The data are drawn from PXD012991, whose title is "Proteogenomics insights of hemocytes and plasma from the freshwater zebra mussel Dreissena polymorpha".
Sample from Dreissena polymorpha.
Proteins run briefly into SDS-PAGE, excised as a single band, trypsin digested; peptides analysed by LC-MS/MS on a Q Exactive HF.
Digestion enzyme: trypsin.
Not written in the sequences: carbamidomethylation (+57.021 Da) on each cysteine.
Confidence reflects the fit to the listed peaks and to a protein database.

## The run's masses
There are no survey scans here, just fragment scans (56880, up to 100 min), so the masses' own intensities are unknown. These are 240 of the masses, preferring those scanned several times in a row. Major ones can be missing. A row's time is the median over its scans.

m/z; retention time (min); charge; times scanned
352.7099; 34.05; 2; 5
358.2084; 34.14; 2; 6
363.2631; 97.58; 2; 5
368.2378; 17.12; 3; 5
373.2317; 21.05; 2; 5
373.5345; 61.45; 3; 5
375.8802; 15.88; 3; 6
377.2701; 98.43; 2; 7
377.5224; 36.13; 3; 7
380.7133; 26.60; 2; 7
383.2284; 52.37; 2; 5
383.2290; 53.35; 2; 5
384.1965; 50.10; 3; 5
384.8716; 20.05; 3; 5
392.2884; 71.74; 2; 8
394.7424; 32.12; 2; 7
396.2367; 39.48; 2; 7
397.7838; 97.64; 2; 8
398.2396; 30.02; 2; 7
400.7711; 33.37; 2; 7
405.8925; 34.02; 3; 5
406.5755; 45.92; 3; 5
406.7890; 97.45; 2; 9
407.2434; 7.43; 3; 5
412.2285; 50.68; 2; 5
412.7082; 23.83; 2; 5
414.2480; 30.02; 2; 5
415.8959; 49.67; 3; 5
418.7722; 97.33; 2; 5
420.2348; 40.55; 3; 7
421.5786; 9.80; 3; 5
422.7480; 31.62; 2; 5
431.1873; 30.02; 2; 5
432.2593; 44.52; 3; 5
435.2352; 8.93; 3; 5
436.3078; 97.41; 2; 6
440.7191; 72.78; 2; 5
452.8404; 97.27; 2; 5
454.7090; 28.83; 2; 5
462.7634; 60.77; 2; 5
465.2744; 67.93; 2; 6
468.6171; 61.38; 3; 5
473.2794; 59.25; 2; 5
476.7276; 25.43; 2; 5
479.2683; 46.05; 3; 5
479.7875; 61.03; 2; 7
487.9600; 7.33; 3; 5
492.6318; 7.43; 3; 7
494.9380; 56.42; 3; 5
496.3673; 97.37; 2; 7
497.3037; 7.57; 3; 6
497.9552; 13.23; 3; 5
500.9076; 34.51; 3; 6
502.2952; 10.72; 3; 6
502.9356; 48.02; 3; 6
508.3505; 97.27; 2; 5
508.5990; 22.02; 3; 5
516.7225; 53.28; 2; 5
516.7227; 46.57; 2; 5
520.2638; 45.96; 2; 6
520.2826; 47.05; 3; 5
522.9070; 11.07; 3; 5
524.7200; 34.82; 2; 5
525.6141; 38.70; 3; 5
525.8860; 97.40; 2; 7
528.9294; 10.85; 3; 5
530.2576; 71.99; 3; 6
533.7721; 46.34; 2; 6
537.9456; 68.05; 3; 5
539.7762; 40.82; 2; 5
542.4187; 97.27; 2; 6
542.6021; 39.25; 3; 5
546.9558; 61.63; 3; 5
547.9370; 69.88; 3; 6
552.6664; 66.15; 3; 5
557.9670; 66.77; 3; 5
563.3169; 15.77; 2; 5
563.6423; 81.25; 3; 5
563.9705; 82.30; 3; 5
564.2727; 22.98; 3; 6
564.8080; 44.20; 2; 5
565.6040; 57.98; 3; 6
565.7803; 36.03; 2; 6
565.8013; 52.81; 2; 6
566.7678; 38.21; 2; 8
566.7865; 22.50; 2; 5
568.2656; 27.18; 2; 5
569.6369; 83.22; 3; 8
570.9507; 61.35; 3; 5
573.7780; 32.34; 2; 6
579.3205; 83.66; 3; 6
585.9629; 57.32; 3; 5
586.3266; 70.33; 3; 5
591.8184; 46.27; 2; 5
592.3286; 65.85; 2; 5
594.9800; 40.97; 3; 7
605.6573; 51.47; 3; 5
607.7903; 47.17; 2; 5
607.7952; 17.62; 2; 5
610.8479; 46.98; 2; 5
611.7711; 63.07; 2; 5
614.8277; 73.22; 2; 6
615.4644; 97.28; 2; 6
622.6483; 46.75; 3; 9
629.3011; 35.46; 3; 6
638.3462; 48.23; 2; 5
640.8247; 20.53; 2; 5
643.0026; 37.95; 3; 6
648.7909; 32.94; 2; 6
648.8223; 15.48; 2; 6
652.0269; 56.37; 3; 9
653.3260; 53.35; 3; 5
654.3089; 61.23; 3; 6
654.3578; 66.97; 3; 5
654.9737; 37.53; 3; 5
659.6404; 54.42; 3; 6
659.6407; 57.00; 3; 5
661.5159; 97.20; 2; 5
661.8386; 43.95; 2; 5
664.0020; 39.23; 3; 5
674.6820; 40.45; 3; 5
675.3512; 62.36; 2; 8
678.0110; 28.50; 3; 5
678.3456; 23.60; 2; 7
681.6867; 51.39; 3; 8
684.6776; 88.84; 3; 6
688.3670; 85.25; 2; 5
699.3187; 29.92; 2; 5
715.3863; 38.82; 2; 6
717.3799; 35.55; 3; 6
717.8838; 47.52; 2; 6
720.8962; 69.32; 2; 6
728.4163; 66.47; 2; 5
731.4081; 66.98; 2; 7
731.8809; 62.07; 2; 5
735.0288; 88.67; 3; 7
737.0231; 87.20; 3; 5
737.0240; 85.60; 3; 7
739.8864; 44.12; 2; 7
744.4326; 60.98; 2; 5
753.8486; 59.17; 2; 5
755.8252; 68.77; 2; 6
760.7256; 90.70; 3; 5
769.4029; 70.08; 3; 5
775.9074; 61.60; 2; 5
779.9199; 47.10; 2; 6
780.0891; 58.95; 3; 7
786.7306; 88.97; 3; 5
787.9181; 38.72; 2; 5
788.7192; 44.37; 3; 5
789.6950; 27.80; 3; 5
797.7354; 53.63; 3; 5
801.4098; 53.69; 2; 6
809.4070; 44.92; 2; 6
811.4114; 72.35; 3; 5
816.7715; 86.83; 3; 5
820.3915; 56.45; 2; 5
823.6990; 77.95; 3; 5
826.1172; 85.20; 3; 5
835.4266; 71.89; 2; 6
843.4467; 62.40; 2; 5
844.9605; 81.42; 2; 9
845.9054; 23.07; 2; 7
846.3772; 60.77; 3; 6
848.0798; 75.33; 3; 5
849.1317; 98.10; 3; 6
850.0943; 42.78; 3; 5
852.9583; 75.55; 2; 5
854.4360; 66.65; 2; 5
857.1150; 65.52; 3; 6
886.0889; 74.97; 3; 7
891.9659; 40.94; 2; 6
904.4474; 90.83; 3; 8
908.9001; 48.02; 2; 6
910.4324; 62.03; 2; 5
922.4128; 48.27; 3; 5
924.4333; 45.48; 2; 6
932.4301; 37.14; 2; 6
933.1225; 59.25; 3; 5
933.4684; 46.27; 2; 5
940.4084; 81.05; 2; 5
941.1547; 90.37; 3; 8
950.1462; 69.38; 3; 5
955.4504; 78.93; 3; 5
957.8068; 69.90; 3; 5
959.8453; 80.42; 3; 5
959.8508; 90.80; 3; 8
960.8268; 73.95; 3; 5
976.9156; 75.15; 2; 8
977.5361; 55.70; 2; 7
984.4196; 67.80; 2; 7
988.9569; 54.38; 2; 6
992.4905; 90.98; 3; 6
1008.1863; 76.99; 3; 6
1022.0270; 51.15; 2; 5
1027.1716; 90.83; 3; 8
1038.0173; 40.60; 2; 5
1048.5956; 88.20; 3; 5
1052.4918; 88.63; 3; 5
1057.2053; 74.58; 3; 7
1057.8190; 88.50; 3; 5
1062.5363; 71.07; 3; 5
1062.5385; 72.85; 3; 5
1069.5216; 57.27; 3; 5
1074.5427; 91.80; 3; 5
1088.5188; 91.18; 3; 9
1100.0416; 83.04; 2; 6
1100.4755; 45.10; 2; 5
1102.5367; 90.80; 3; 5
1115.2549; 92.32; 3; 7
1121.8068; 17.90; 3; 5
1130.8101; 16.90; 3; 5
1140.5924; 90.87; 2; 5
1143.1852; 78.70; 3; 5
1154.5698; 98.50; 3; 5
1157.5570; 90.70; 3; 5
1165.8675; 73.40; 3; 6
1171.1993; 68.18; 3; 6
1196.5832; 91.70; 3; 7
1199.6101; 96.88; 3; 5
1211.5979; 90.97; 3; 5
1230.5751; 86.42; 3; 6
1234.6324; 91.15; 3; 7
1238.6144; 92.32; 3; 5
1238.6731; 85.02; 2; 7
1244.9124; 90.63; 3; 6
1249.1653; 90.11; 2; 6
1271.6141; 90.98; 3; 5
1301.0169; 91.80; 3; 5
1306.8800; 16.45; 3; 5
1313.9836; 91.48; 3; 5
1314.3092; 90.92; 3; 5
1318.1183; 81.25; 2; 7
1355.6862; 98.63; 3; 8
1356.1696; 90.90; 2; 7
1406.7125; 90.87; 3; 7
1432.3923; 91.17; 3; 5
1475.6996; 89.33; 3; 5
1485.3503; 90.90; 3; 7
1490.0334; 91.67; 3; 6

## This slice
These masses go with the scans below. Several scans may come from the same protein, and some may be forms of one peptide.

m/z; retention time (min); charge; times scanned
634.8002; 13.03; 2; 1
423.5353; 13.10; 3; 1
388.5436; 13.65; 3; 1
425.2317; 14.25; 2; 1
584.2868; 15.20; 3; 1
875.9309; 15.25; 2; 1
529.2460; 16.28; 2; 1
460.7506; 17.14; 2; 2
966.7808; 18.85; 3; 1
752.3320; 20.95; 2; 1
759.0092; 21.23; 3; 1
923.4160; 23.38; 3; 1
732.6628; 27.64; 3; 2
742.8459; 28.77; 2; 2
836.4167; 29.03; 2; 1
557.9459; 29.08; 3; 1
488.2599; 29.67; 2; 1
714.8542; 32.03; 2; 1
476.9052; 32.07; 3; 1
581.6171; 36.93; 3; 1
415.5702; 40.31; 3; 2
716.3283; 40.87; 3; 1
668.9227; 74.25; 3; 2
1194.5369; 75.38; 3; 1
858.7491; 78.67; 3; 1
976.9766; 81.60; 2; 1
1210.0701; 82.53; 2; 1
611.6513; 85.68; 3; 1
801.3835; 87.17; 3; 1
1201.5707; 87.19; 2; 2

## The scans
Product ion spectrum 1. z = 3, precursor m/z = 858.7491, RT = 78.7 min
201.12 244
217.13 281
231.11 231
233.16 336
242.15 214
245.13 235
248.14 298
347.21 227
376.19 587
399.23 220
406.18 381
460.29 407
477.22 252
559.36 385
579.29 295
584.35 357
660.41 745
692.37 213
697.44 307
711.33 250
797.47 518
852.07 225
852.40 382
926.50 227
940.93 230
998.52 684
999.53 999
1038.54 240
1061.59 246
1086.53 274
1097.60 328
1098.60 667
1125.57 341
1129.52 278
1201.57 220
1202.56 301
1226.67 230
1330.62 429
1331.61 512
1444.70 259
Peptide call: QFFALAGNADEGDLSGELAAFM[Oxidation]KR
Confidence in the match: 0.60
Protein: Uncharacterized protein (DPMN_118369, A0A9D4JLL8), if the peptide is right
Fragment matches: 1038.54 y9; 1125.57 y10; 406.18 b3-NH3; 477.22 b4-NH3; 248.14 a2
Probably mixed in: EAGLAHLCEFIEDCEHTVLATR/3 at m/z 857.74, with 347.21 y3; 460.29 y4; 559.36 y5; 579.29 b6; 660.41 y6; 692.37 b7; 852.40 b8; 926.50 y8; 1086.53 y9; 1201.57 y10

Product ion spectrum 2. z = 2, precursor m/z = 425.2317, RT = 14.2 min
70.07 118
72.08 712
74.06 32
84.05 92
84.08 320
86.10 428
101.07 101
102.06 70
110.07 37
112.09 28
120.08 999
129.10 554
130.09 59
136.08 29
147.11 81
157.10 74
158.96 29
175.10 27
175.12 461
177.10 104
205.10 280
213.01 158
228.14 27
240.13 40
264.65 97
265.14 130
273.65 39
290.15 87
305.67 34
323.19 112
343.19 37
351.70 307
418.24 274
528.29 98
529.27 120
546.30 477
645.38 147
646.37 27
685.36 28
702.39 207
Peptide call: FGVQKDR
Confidence in the match: 0.99
Protein: SH3 domain-containing protein (DPMN_053026, A0A9D4CMY5)
Fragment matches: 175.12 y1; 290.15 y2; 418.24 y3; 546.30 y4; 273.65 y4 2+; 323.19 y5 2+; 702.39 y6; 351.70 y6 2+; 205.10 b2; 528.29 y4-H2O; 529.27 y4-NH3; 264.65 y4-H2O 2+; 265.14 y4-NH3 2+; 685.36 y6-NH3; 343.19 y6-NH3 2+; 177.10 a2; 129.10 int(GV-CO); 157.10 int(GV); 228.14 int(VQ); 72.08 imm. V; 84.05 imm. Q-NH3; 84.08 imm. K-NH3; 101.07 imm. Q; 112.09 imm. R-NH3; 120.08 imm. F

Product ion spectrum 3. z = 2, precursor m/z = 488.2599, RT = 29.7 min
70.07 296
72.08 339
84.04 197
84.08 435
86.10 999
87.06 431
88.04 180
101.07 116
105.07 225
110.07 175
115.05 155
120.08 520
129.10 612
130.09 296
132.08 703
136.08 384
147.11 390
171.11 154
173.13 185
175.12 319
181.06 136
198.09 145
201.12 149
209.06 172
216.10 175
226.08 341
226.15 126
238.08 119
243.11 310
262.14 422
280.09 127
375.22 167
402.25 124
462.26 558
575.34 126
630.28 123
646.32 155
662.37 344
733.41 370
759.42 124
Peptide call: NQASISLDK
Confidence in the match: 0.99
Protein: SH3 domain-containing protein (DPMN_053026, A0A9D4CMY5)
Fragment matches: 147.11 y1; 262.14 y2; 375.22 y3; 462.26 y4; 575.34 y5; 662.37 y6; 733.41 y7; 243.11 b2; 129.10 y1-H2O; 130.09 y1-NH3; 226.08 b2-NH3; 87.06 a1; 173.13 int(SI-CO); 201.12 int(SI); 84.04 imm. Q-NH3; 84.08 imm. K-NH3; 86.10 imm. L/I; 88.04 imm. D; 101.07 imm. Q

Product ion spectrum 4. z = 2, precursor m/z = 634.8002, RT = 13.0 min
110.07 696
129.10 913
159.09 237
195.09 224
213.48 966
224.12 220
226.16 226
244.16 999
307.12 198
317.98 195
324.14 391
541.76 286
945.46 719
Peptide call: WHDEEKEAPK
Confidence in the match: 0.90
Protein: SH3 domain-containing protein (DPMN_053026, A0A9D4CMY5)
Fragment matches: 244.16 y2; 945.46 y8; 541.76 y9 2+; 324.14 b2; 129.10 y1-H2O; 226.16 y2-H2O; 110.07 imm. H; 159.09 imm. W

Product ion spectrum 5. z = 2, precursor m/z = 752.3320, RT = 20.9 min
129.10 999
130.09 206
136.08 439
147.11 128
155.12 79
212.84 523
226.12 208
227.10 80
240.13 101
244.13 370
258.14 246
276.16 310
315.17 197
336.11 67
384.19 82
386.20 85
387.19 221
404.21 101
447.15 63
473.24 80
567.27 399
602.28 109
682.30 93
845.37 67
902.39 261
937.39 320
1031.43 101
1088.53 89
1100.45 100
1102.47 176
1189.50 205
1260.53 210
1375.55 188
Peptide call: KDASAEGYDYQEK
Confidence in the match: 0.99
Protein: SH3 domain-containing protein (DPMN_053026, A0A9D4CMY5)
Fragment matches: 147.11 y1; 276.16 y2; 404.21 y3; 567.27 y4; 682.30 y5; 845.37 y6; 902.39 y7; 1031.43 y8; 1102.47 y9; 1189.50 y10; 1260.53 y11; 1375.55 y12; 244.13 b2; 315.17 b3; 473.24 b5; 602.28 b6; 937.39 b9; 1100.45 b10; 129.10 y1-H2O; 130.09 y1-NH3; 258.14 y2-H2O; 386.20 y3-H2O; 387.19 y3-NH3; 226.12 b2-H2O; 227.10 b2-NH3; 384.19 b4-H2O; 136.08 imm. Y

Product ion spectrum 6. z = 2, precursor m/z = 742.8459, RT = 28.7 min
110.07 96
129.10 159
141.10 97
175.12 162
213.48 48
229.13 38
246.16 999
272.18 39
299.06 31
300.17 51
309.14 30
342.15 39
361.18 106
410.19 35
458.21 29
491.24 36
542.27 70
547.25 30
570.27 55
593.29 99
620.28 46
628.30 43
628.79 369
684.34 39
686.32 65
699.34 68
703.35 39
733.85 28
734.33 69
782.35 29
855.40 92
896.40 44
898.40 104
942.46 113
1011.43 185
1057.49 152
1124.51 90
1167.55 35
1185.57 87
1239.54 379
Peptide call: IDFGHPDRADDAR
Confidence in the match: 0.99
Protein: Uncharacterized protein (DPMN_118369, A0A9D4JLL8)
Fragment matches: 175.12 y1; 246.16 y2; 361.18 y3; 547.25 y5; 703.35 y6; 628.79 y11 2+; 570.27 b5; 782.35 b7; 1124.51 b10; 1239.54 b11; 229.13 y2-NH3; 686.32 y6-NH3; 898.40 y8-NH3; 542.27 a5; 733.85 prec-H2O 2+; 734.33 prec-NH3 2+; 342.15 int(FGH); 110.07 imm. H

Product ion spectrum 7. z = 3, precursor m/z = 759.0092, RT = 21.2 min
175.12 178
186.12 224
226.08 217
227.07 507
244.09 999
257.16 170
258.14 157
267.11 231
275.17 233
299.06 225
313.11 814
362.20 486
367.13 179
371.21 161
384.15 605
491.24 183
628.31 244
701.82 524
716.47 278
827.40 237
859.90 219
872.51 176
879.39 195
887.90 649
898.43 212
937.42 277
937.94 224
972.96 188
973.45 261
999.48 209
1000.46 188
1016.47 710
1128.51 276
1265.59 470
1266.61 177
Peptide call: DQSAVGWEHHETAAQHESQK
Confidence in the match: 0.99
Protein: SH3 domain-containing protein (DPMN_053026, A0A9D4CMY5)
Fragment matches: 275.17 y2; 362.20 y3; 491.24 y4; 628.31 y5; 827.40 y7; 898.43 y8; 999.48 y9; 1128.51 y10; 1265.59 y11; 701.82 y12 2+; 887.90 y15 2+; 937.42 y16 2+; 972.96 y17 2+; 1016.47 y18 2+; 244.09 b2; 257.16 y2-H2O; 258.14 y2-NH3; 879.39 y15-NH3 2+; 226.08 b2-H2O; 227.07 b2-NH3; 313.11 b3-H2O; 384.15 b4-H2O; 267.11 int(EH)

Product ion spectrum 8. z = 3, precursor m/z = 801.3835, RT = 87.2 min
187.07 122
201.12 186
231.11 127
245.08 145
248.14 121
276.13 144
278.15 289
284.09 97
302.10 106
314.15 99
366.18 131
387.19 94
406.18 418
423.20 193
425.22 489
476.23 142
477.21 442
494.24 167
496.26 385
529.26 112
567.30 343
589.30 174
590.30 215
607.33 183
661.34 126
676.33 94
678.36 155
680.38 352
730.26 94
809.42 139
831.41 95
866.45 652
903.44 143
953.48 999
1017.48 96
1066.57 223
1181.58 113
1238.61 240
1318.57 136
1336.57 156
Peptide call: QFFALAGNADEGDLSGELAAFMK
Confidence in the match: 0.99
Protein: Uncharacterized protein (DPMN_118369, A0A9D4JLL8)
Fragment matches: 278.15 y2; 425.22 y3; 496.26 y4; 567.30 y5; 680.38 y6; 809.42 y7; 866.45 y8; 953.48 y9; 1066.57 y10; 1181.58 y11; 1238.61 y12; 276.13 b2; 423.20 b3; 494.24 b4; 607.33 b5; 678.36 b6; 1336.57 b13; 406.18 b3-NH3; 476.23 b4-H2O; 477.21 b4-NH3; 589.30 b5-H2O; 590.30 b5-NH3; 661.34 b6-NH3; 831.41 b8-H2O; 903.44 b9-NH3; 1017.48 b10-H2O; 1318.57 b13-H2O; 248.14 a2; 187.07 int(AD); 201.12 int(LS); 245.08 int(DE); 284.09 int(DEG-H2O); 302.10 int(DEG); 314.15 int(AGNA); 366.18 int(FFA); 387.19 int(LSGE)

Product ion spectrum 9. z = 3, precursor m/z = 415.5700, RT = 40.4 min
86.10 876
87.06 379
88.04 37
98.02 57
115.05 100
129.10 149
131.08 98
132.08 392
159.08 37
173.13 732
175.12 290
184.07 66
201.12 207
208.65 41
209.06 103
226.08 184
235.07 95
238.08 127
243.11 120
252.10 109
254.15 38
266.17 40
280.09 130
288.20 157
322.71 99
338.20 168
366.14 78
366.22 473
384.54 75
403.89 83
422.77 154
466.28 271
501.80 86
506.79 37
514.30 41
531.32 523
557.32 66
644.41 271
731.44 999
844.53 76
Against scan 3, the neutral mass is about 269.18 Da heavier. Shared peaks include scan 3's b2. Moved by the same mass: scan 3's y2 to 531.32 (y4 here), y3 to 644.41 (y5 here), y4 to 731.44 (y6 here), y5 to 844.53 (y7 here).
Peptide call: NQASISLDKLR
Confidence in the match: 0.99
Protein: SH3 domain-containing protein (DPMN_053026, A0A9D4CMY5)
Fragment matches: 175.12 y1; 288.20 y2; 208.65 y3 2+; 531.32 y4; 266.17 y4 2+; 644.41 y5; 322.71 y5 2+; 731.44 y6; 366.22 y6 2+; 844.53 y7; 422.77 y7 2+; 466.28 y8 2+; 501.80 y9 2+; 243.11 b2; 514.30 y4-NH3; 226.08 b2-NH3; 87.06 a1; 131.08 int(AS-CO); 159.08 int(AS); 173.13 int(SI-CO); 201.12 int(SI); 86.10 imm. L/I; 88.04 imm. D

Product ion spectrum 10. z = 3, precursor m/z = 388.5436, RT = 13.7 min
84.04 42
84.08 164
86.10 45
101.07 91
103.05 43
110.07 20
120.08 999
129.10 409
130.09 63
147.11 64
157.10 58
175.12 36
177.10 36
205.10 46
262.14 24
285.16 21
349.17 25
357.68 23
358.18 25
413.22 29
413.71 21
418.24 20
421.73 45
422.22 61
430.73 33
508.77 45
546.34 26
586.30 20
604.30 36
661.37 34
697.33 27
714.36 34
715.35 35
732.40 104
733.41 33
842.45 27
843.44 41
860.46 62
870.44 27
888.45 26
Peptide call: FGVQADRKDK
Confidence in the match: 0.99
Protein: SH3 domain-containing protein (DPMN_053026, A0A9D4CMY5)
Fragment matches: 147.11 y1; 262.14 y2; 546.34 y4; 661.37 y5; 732.40 y6; 860.46 y7; 430.73 y7 2+; 508.77 y9 2+; 205.10 b2; 129.10 y1-H2O; 130.09 y1-NH3; 842.45 y7-H2O; 843.44 y7-NH3; 421.73 y7-H2O 2+; 422.22 y7-NH3 2+; 177.10 a2; 157.10 int(GV); 285.16 int(GVQ); 84.04 imm. Q-NH3; 84.08 imm. K-NH3; 101.07 imm. Q; 120.08 imm. F

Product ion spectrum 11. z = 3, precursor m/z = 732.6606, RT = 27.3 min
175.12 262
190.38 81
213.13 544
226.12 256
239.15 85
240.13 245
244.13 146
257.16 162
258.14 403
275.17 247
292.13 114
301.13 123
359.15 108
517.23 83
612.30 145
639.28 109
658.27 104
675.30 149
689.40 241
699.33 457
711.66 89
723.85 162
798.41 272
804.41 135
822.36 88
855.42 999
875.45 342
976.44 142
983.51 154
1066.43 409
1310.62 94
Peptide call: KDDSAGTFEDM[Oxidation]KGVSSSYQK
Confidence in the match: 0.99
Protein: SH3 domain-containing protein (DPMN_053026, A0A9D4CMY5)
Fragment matches: 275.17 y2; 612.30 y5; 699.33 y6; 798.41 y7; 855.42 y8; 983.51 y9; 244.13 b2; 359.15 b3; 517.23 b5; 675.30 b7; 822.36 b8; 1066.43 b10; 257.16 y2-H2O; 258.14 y2-NH3; 1310.62 y12-CH4SO; 226.12 b2-H2O; 658.27 b7-NH3; 292.13 int(YQ)

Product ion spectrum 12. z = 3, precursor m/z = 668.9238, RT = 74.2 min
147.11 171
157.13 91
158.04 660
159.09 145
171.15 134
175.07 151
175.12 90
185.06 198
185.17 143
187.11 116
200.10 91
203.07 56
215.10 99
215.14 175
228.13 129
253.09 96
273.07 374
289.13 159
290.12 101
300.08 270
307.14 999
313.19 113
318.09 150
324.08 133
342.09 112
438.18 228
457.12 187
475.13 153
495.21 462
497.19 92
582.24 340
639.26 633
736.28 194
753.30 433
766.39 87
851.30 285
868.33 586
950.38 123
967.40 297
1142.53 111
Peptide call: unknown

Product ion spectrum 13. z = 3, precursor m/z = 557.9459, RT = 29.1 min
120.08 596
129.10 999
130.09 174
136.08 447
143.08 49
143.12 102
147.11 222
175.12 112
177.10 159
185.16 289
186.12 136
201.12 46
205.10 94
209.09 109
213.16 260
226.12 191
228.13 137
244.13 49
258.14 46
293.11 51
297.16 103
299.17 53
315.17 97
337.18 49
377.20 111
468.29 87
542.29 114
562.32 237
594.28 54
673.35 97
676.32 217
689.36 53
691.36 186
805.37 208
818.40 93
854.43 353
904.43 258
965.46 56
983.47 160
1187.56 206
Peptide call: DKAAVGFEYEGKTEK
Confidence in the match: 0.99
Protein: SH3 domain-containing protein (DPMN_053026, A0A9D4CMY5)
Fragment matches: 147.11 y1; 377.20 y3; 562.32 y5; 691.36 y6; 854.43 y7; 983.47 y8; 1187.56 y10; 594.28 y10 2+; 244.13 b2; 315.17 b3; 542.29 b6; 689.36 b7; 818.40 b8; 129.10 y1-H2O; 130.09 y1-NH3; 258.14 y2-H2O; 673.35 y6-H2O; 337.18 y6-H2O 2+; 965.46 y8-H2O; 226.12 b2-H2O; 297.16 b3-H2O; 143.08 int(AA); 177.10 int(GF-CO); 186.12 int(GK); 205.10 int(GF); 228.13 int(AVG); 293.11 int(EY); 299.17 int(AAVG); 120.08 imm. F; 136.08 imm. Y

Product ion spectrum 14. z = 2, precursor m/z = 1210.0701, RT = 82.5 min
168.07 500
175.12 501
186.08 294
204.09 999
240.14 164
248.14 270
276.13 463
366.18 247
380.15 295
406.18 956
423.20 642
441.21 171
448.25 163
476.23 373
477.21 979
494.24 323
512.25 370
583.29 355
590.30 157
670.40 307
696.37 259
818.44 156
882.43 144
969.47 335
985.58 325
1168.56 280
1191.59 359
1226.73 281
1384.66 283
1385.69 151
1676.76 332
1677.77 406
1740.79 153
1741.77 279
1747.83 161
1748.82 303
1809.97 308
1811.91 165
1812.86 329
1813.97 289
Peptide call: QFFALAGNADEGDLSGELAAFM[Oxidation]K isolated at M+1
Confidence in the match: 0.85
Protein: Uncharacterized protein (DPMN_118369, A0A9D4JLL8)
Fragment matches: 441.21 y3; 512.25 y4; 583.29 y5; 696.37 y6; 882.43 y8; 969.47 y9; 1740.79 y17; 276.13 b2; 423.20 b3; 494.24 b4; 818.44 y8-CH4SO; 406.18 b3-NH3; 476.23 b4-H2O; 477.21 b4-NH3; 590.30 b5-NH3; 248.14 a2; 366.18 int(FFA)

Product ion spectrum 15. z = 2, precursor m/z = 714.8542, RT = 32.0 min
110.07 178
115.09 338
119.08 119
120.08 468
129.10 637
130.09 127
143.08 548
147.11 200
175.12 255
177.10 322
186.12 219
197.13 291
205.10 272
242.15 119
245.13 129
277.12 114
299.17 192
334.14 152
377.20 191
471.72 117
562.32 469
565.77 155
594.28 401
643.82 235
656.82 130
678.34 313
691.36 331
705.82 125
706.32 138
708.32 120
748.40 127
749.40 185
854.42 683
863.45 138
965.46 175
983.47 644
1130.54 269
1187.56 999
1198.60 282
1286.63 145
Against scan 13, this peptide measures about 243.12 Da lighter. Shared peaks include scan 13's y1, y3, y5, y6, y7, y8, y10 and y10 2+. Moved by the same mass: that scan's b6 to 299.17 (b4 here).
Peptide call: AAVGFEYEGKTEK
Confidence in the match: 0.99
Protein: SH3 domain-containing protein (DPMN_053026, A0A9D4CMY5)
Fragment matches: 147.11 y1; 377.20 y3; 562.32 y5; 691.36 y6; 854.42 y7; 983.47 y8; 1130.54 y9; 565.77 y9 2+; 1187.56 y10; 594.28 y10 2+; 1286.63 y11; 643.82 y11 2+; 143.08 b2; 242.15 b3; 299.17 b4; 129.10 y1-H2O; 130.09 y1-NH3; 965.46 y8-H2O; 115.09 a2; 177.10 int(GF-CO); 186.12 int(GK); 205.10 int(GF); 277.12 int(FE); 334.14 int(GFE); 120.08 imm. F

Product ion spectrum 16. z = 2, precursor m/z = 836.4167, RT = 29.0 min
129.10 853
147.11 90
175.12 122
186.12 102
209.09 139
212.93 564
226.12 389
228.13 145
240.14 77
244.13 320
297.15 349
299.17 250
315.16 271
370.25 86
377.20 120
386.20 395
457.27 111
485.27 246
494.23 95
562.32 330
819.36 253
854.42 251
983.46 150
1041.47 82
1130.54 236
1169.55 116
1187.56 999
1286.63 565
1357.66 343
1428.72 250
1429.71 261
Same neutral mass as scan 13, at another charge and at about the same time. Shared peaks include that scan's b2, b3, y1, y3, y5, y7, y8 and y10.
Peptide call: DKAAVGFEYEGKTEK
Confidence in the match: 0.99
Protein: SH3 domain-containing protein (DPMN_053026, A0A9D4CMY5)
Fragment matches: 147.11 y1; 377.20 y3; 562.32 y5; 854.42 y7; 983.46 y8; 1130.54 y9; 1187.56 y10; 1286.63 y11; 1357.66 y12; 1428.72 y13; 244.13 b2; 315.16 b3; 386.20 b4; 485.27 b5; 129.10 y1-H2O; 1169.55 y10-H2O; 226.12 b2-H2O; 297.15 b3-H2O; 457.27 a5; 186.12 int(GK); 228.13 int(AVG); 299.17 int(AAVG); 370.25 int(KAAV)

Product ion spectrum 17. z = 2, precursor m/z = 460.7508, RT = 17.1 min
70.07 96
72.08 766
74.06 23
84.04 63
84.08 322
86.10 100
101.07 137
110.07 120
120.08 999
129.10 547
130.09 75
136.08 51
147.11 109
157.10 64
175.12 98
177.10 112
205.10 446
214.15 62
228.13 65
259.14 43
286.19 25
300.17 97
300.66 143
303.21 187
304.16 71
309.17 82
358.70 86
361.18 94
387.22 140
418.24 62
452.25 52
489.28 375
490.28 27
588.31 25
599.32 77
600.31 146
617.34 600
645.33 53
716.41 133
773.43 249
Compared with scan 10, this peptide measures about 243.12 Da lighter. Shared peaks include that scan's b2 and y1. Shifted by that mass, divided by the ion's charge: scan 10's y4 to 303.21 (y2 here), y6 to 489.28 (y4 here), y7 to 617.34 (y5 here), y7 2+ to 309.17 (y5 2+ here), y9 2+ to 387.22 (y7 2+ here).
Peptide call: FGVQADRK
Confidence in the match: 0.99
Protein: SH3 domain-containing protein (DPMN_053026, A0A9D4CMY5)
Fragment matches: 147.11 y1; 303.21 y2; 418.24 y3; 489.28 y4; 617.34 y5; 309.17 y5 2+; 716.41 y6; 358.70 y6 2+; 773.43 y7; 387.22 y7 2+; 205.10 b2; 304.16 b3; 129.10 y1-H2O; 130.09 y1-NH3; 286.19 y2-NH3; 599.32 y5-H2O; 600.31 y5-NH3; 300.17 y5-H2O 2+; 300.66 y5-NH3 2+; 177.10 a2; 157.10 int(GV); 228.13 int(VQ); 72.08 imm. V; 84.04 imm. Q-NH3; 84.08 imm. K-NH3; 101.07 imm. Q; 120.08 imm. F

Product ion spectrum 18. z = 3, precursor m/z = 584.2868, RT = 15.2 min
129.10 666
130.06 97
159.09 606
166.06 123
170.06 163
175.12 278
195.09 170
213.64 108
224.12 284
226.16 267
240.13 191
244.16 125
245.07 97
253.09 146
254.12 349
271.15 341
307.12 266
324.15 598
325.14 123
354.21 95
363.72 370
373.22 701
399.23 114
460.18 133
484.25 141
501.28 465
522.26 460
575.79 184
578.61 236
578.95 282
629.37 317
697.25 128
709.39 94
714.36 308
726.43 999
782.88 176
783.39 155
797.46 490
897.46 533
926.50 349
Compared with scan 4, this peptide measures about 482.25 Da heavier. Recurring here: scan 4's b2. Moved by the same mass, divided by the ion's charge: that scan's y2 to 726.43 (y6 here), y9 2+ to 782.88 (y13 2+ here).
Peptide call: WHDEEKEAPKQPTR
Confidence in the match: 0.99
Protein: SH3 domain-containing protein (DPMN_053026, A0A9D4CMY5)
Fragment matches: 175.12 y1; 373.22 y3; 501.28 y4; 629.37 y5; 726.43 y6; 363.72 y6 2+; 797.46 y7; 399.23 y7 2+; 926.50 y8; 714.36 y12 2+; 782.88 y13 2+; 522.26 y13 3+; 324.15 b2; 697.25 b5; 484.25 y4-NH3; 709.39 y6-NH3; 578.61 prec-NH3 3+; 226.16 int(PK); 245.07 int(DE); 253.09 int(HD); 354.21 int(PKQ); 159.09 imm. W; 578.95 prec-NH3 3+ isotope

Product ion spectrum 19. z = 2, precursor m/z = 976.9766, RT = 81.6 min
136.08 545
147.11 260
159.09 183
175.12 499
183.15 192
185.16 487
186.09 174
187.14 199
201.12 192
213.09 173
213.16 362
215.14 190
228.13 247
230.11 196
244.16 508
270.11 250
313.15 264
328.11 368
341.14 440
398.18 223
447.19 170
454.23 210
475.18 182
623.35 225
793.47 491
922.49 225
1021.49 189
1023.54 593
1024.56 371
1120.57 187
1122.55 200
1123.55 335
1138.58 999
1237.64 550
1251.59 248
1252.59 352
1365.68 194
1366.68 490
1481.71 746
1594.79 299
Peptide call: EGTALDEVDTEGLSFLTR
Confidence in the match: 0.99
Protein: Sjoegren syndrome/scleroderma autoantigen 1 (DPMN_093767, A0A9D4L3J7)
Fragment matches: 175.12 y1; 623.35 y5; 793.47 y7; 922.49 y8; 1023.54 y9; 1138.58 y10; 1237.64 y11; 1366.68 y12; 1481.71 y13; 1594.79 y14; 1120.57 y10-H2O; 270.11 b3-H2O; 341.14 b4-H2O; 454.23 b5-H2O; 187.14 int(LT-CO); 201.12 int(LS); 215.14 int(LT); 230.11 int(GTA)

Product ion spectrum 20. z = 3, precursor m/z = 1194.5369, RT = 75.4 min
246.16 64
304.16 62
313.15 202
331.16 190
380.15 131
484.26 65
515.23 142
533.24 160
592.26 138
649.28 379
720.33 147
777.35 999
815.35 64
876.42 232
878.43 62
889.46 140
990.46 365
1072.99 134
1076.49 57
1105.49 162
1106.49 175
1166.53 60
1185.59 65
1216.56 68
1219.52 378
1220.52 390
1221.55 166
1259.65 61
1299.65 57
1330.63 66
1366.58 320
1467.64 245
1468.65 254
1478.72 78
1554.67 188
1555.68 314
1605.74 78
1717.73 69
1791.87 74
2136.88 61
Peptide call: none found

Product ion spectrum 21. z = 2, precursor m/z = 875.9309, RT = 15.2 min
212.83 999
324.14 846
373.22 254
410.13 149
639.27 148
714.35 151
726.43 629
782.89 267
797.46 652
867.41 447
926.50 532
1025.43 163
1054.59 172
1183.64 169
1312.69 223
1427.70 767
Same neutral mass as scan 18, at another charge and at about the same time. Recurring here: that scan's b2, y3, y6, y7, y8, y12 2+ and y13 2+.
Peptide call: WHDEEKEAPKQPTR
Confidence in the match: 0.99
Protein: SH3 domain-containing protein (DPMN_053026, A0A9D4CMY5)
Fragment matches: 373.22 y3; 726.43 y6; 797.46 y7; 926.50 y8; 1054.59 y9; 1183.64 y10; 1312.69 y11; 1427.70 y12; 714.35 y12 2+; 782.89 y13 2+; 324.14 b2; 1025.43 b8; 867.41 prec-NH3 2+

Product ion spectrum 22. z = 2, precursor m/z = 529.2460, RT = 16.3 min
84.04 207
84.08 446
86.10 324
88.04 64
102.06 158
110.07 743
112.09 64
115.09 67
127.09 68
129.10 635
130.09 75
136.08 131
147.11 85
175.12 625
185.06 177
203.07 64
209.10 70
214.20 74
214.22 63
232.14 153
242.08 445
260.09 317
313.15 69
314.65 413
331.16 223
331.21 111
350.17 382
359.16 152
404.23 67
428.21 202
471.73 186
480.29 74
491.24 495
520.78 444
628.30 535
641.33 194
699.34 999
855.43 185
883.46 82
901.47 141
Peptide call: DSGVAHCVGR
Confidence in the match: 0.99
Protein: Uncharacterized protein (DPMN_118369, A0A9D4JLL8)
Fragment matches: 175.12 y1; 232.14 y2; 331.21 y3; 491.24 y4; 628.30 y5; 314.65 y5 2+; 699.34 y6; 350.17 y6 2+; 855.43 y8; 428.21 y8 2+; 471.73 y9 2+; 203.07 b2; 260.09 b3; 359.16 b4; 185.06 b2-H2O; 242.08 b3-H2O; 88.04 a1; 331.16 a4; 209.10 int(AH); 110.07 imm. H; 112.09 imm. R-NH3

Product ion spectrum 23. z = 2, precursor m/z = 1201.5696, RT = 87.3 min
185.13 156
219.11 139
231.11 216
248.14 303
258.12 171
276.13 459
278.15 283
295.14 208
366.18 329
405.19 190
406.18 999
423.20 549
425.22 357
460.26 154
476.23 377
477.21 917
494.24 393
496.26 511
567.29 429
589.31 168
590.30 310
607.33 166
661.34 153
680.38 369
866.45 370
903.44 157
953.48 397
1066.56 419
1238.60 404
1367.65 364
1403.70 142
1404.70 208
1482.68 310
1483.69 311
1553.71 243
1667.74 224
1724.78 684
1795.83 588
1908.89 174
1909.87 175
Same neutral mass as scan 8, in a different charge state and at about the same time. Shared peaks include scan 8's y3, y4, y5, y6, y8, y9, y10 and y12.
Peptide call: QFFALAGNADEGDLSGELAAFMK
Confidence in the match: 0.99
Protein: Uncharacterized protein (DPMN_118369, A0A9D4JLL8)
Fragment matches: 278.15 y2; 425.22 y3; 496.26 y4; 567.29 y5; 680.38 y6; 866.45 y8; 953.48 y9; 1066.56 y10; 1238.60 y12; 1367.65 y13; 1482.68 y14; 1553.71 y15; 1667.74 y16; 1724.78 y17; 1795.83 y18; 1908.89 y19; 276.13 b2; 423.20 b3; 494.24 b4; 607.33 b5; 258.12 b2-H2O; 405.19 b3-H2O; 406.18 b3-NH3; 476.23 b4-H2O; 477.21 b4-NH3; 589.31 b5-H2O; 590.30 b5-NH3; 661.34 b6-NH3; 903.44 b9-NH3; 248.14 a2; 185.13 int(AL); 219.11 int(FA); 295.14 int(FF); 366.18 int(FFA); 1483.69 y14 isotope

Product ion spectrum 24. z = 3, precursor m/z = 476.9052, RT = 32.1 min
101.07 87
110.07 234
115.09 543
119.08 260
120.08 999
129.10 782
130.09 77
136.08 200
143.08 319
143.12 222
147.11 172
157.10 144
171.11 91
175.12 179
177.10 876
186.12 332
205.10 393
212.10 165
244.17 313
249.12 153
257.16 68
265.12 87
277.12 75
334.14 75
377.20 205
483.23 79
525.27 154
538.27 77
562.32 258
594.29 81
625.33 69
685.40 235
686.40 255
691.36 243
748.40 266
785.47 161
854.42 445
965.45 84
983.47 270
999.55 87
The same neutral mass as scan 15, at another charge and at about the same time. Recurring here: that scan's b2, y1, y3, y5, y6, y7, y8 and y10 2+.
Peptide call: AAVGFEYEGKTEK
Confidence in the match: 0.99
Protein: SH3 domain-containing protein (DPMN_053026, A0A9D4CMY5)
Fragment matches: 147.11 y1; 377.20 y3; 562.32 y5; 691.36 y6; 854.42 y7; 983.47 y8; 594.29 y10 2+; 143.08 b2; 129.10 y1-H2O; 130.09 y1-NH3; 965.45 y8-H2O; 483.23 y8-H2O 2+; 115.09 a2; 143.12 int(AV-CO); 157.10 int(VG); 171.11 int(AV); 177.10 int(GF-CO); 186.12 int(GK); 205.10 int(GF); 249.12 int(FE-CO); 277.12 int(FE); 334.14 int(GFE); 120.08 imm. F; 136.08 imm. Y

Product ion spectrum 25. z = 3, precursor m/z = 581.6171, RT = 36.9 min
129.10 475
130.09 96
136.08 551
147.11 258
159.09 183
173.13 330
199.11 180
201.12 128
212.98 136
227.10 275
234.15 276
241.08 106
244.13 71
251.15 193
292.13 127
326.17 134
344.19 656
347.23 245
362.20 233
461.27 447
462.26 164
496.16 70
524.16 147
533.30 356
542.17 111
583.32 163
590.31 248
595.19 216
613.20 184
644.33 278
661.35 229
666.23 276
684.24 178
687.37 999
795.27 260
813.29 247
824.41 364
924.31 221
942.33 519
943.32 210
Peptide call: MDKSAVGTEYQADLSK
Confidence in the match: 0.90
Protein: SH3 domain-containing protein (DPMN_053026, A0A9D4CMY5)
Fragment matches: 147.11 y1; 234.15 y2; 347.23 y3; 462.26 y4; 533.30 y5; 661.35 y6; 824.41 y7; 129.10 y1-H2O; 130.09 y1-NH3; 644.33 y6-NH3; 136.08 imm. Y

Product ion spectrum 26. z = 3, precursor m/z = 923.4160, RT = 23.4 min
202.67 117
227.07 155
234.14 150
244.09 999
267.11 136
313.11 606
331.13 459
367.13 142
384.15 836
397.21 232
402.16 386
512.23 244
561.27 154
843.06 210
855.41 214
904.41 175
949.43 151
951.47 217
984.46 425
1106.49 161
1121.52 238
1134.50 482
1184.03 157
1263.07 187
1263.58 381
Against scan 7, the neutral mass is about 493.22 Da heavier. Recurring here: that scan's b2. Moved by the same mass, divided by the ion's charge: that scan's y3 to 855.41 (y7 here), y4 to 984.46 (y8 here), y5 to 1121.52 (y9 here), y15 2+ to 1134.50 (y19 2+ here), y16 2+ to 1184.03 (y20 2+ here).
Peptide call: DQSAVGWEHHETAAQHESQKDYSK
Confidence in the match: 0.90
Protein: SH3 domain-containing protein (DPMN_053026, A0A9D4CMY5)
Fragment matches: 234.14 y2; 397.21 y3; 512.23 y4; 855.41 y7; 984.46 y8; 1121.52 y9; 561.27 y9 2+; 1134.50 y19 2+; 1184.03 y20 2+; 1263.07 y22 2+; 244.09 b2; 331.13 b3; 402.16 b4; 227.07 b2-NH3; 313.11 b3-H2O; 384.15 b4-H2O; 267.11 int(EH)

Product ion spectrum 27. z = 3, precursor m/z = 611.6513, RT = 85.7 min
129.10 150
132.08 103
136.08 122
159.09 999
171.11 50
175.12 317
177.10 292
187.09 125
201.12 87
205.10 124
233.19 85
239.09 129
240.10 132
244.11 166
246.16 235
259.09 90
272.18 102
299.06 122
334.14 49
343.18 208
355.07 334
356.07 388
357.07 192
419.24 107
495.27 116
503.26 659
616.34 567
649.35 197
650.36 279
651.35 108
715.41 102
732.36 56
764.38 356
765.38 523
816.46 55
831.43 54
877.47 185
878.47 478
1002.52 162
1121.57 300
Peptide call: GFEEVVAVGETVLGAEAR
Confidence in the match: 0.99
Protein: Uncharacterized protein (DPMN_067885, A0A9D3Z1H7)
Fragment matches: 175.12 y1; 246.16 y2; 503.26 y5; 616.34 y6; 715.41 y7; 816.46 y8; 1002.52 y10; 205.10 b2; 334.14 b3; 732.36 b7; 831.43 b8; 187.09 b2-H2O; 177.10 a2

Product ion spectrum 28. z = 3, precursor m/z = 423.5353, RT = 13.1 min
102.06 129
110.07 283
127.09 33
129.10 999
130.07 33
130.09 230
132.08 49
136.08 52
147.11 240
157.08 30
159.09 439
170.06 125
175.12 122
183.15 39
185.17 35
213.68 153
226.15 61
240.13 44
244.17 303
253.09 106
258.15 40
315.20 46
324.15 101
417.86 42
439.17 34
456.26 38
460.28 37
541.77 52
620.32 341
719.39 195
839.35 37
The same neutral mass as scan 4, at another charge and at about the same time. The peaks in common include scan 4's b2, y2 and y9 2+.
Peptide call: WHDEEKEAPK
Confidence in the match: 0.99
Protein: SH3 domain-containing protein (DPMN_053026, A0A9D4CMY5)
Fragment matches: 147.11 y1; 244.17 y2; 315.20 y3; 541.77 y9 2+; 324.15 b2; 439.17 b3; 129.10 y1-H2O; 130.09 y1-NH3; 226.15 y2-H2O; 417.86 prec-NH3 3+; 102.06 imm. E; 110.07 imm. H; 159.09 imm. W

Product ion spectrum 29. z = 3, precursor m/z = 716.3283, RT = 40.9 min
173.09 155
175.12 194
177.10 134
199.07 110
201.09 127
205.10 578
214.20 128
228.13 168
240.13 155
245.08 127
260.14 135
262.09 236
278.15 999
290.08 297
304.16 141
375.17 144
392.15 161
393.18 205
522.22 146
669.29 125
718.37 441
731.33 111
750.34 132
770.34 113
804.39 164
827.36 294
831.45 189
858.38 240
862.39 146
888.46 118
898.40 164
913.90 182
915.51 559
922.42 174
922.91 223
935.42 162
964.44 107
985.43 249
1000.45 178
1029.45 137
Peptide call: FGVQTDRKDDSAGTFEDMK
Confidence in the match: 0.99
Protein: SH3 domain-containing protein (DPMN_053026, A0A9D4CMY5)
Fragment matches: 278.15 y2; 393.18 y3; 522.22 y4; 669.29 y5; 770.34 y6; 827.36 y7; 898.40 y8; 985.43 y9; 750.34 y13 2+; 858.38 y15 2+; 922.42 y16 2+; 1000.45 y18 2+; 205.10 b2; 304.16 b3; 804.39 b7; 935.42 b17 2+; 260.14 y2-H2O; 375.17 y3-H2O; 913.90 y16-NH3 2+; 731.33 b14-NH3 2+; 177.10 a2; 228.13 int(VQ); 245.08 int(ED); 392.15 int(FED); 922.91 y16 2+ isotope

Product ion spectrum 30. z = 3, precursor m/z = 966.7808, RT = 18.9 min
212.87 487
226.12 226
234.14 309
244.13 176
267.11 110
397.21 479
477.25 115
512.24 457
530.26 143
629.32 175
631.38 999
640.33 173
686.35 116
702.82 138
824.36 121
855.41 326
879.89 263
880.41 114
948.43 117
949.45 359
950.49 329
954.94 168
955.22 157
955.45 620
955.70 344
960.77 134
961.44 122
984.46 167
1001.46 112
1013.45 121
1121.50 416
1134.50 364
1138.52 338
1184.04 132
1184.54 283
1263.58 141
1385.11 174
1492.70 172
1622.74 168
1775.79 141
Peptide call: KDQSAVGWEHHETAAQHESQKDYSK isolated at M+2
Confidence in the match: 0.99
Protein: SH3 domain-containing protein (DPMN_053026, A0A9D4CMY5)
Fragment matches: 234.14 y2; 397.21 y3; 512.24 y4; 640.33 y5; 855.41 y7; 984.46 y8; 1121.50 y9; 1492.70 y13; 879.89 y15 2+; 948.43 y16 2+; 1134.50 y19 2+; 1184.04 y20 2+; 244.13 b2; 530.26 b5; 629.32 b6; 686.35 b7; 1001.46 b9; 1138.52 b10; 702.82 b12 2+; 1775.79 b16; 226.12 b2-H2O; 1184.54 b21-NH3 2+; 267.11 int(EH)

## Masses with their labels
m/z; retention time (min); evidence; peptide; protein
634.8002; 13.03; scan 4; WHDEEKEAPK; SH3 domain-containing protein (A0A9D4CMY5)
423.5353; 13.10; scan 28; WHDEEKEAPK; SH3 domain-containing protein (A0A9D4CMY5)
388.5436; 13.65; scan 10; FGVQADRKDK; SH3 domain-containing protein (A0A9D4CMY5)
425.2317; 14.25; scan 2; FGVQKDR; SH3 domain-containing protein (A0A9D4CMY5)
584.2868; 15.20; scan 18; WHDEEKEAPKQPTR; SH3 domain-containing protein (A0A9D4CMY5)
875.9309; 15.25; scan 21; WHDEEKEAPKQPTR; SH3 domain-containing protein (A0A9D4CMY5)
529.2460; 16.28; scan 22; DSGVAHCVGR; Uncharacterized protein (A0A9D4JLL8)
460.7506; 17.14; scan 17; FGVQADRK; SH3 domain-containing protein (A0A9D4CMY5)
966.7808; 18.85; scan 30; KDQSAVGWEHHETAAQHESQKDYSK isolated at M+2; SH3 domain-containing protein (A0A9D4CMY5)
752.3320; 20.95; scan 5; KDASAEGYDYQEK; SH3 domain-containing protein (A0A9D4CMY5)
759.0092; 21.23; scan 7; DQSAVGWEHHETAAQHESQK; SH3 domain-containing protein (A0A9D4CMY5)
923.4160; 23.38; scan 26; DQSAVGWEHHETAAQHESQKDYSK; SH3 domain-containing protein (A0A9D4CMY5)
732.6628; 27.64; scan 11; KDDSAGTFEDM[Oxidation]KGVSSSYQK; SH3 domain-containing protein (A0A9D4CMY5)
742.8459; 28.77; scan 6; IDFGHPDRADDAR; Uncharacterized protein (A0A9D4JLL8)
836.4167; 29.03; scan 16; DKAAVGFEYEGKTEK; SH3 domain-containing protein (A0A9D4CMY5)
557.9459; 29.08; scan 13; DKAAVGFEYEGKTEK; SH3 domain-containing protein (A0A9D4CMY5)
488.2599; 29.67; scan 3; NQASISLDK; SH3 domain-containing protein (A0A9D4CMY5)
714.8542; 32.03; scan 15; AAVGFEYEGKTEK; SH3 domain-containing protein (A0A9D4CMY5)
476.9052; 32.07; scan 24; AAVGFEYEGKTEK; SH3 domain-containing protein (A0A9D4CMY5)
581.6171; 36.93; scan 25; MDKSAVGTEYQADLSK; SH3 domain-containing protein (A0A9D4CMY5)
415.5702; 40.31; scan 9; NQASISLDKLR; SH3 domain-containing protein (A0A9D4CMY5)
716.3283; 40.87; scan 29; FGVQTDRKDDSAGTFEDMK; SH3 domain-containing protein (A0A9D4CMY5)
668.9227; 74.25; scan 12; unknown; -
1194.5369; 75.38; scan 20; unknown; -
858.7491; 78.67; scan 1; QFFALAGNADEGDLSGELAAFM[Oxidation]KR (uncertain); Uncharacterized protein (A0A9D4JLL8), if the peptide is right
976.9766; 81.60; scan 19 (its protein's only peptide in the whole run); EGTALDEVDTEGLSFLTR; Sjoegren syndrome/scleroderma autoantigen 1 (A0A9D4L3J7) (rests on one peptide)
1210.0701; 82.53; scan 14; QFFALAGNADEGDLSGELAAFM[Oxidation]K isolated at M+1; Uncharacterized protein (A0A9D4JLL8)
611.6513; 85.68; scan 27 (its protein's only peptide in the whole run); GFEEVVAVGETVLGAEAR; Uncharacterized protein (A0A9D3Z1H7) (rests on one peptide)
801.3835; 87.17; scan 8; QFFALAGNADEGDLSGELAAFMK; Uncharacterized protein (A0A9D4JLL8)
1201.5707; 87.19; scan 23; QFFALAGNADEGDLSGELAAFMK; Uncharacterized protein (A0A9D4JLL8)

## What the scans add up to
- Scans 2, 3, 4, 5, 7, 9, 10, 11, 13, 15, 16, 17, 18, 21, 24, 25, 26, 28, 29 and 30: 16 peptides of SH3 domain-containing protein (DPMN_053026, A0A9D4CMY5). These scans cover residues 50-60, 89-111, 126-148, 170-194, 244-256, 311-337 and 400-413 of its 563 residues.
- Scans 6, 8, 14, 22 and 23: 3 peptides of Uncharacterized protein (DPMN_118369, A0A9D4JLL8). These scans cover residues 93-128 and 133-142 of its 153 residues. Scan 1 may belong here too.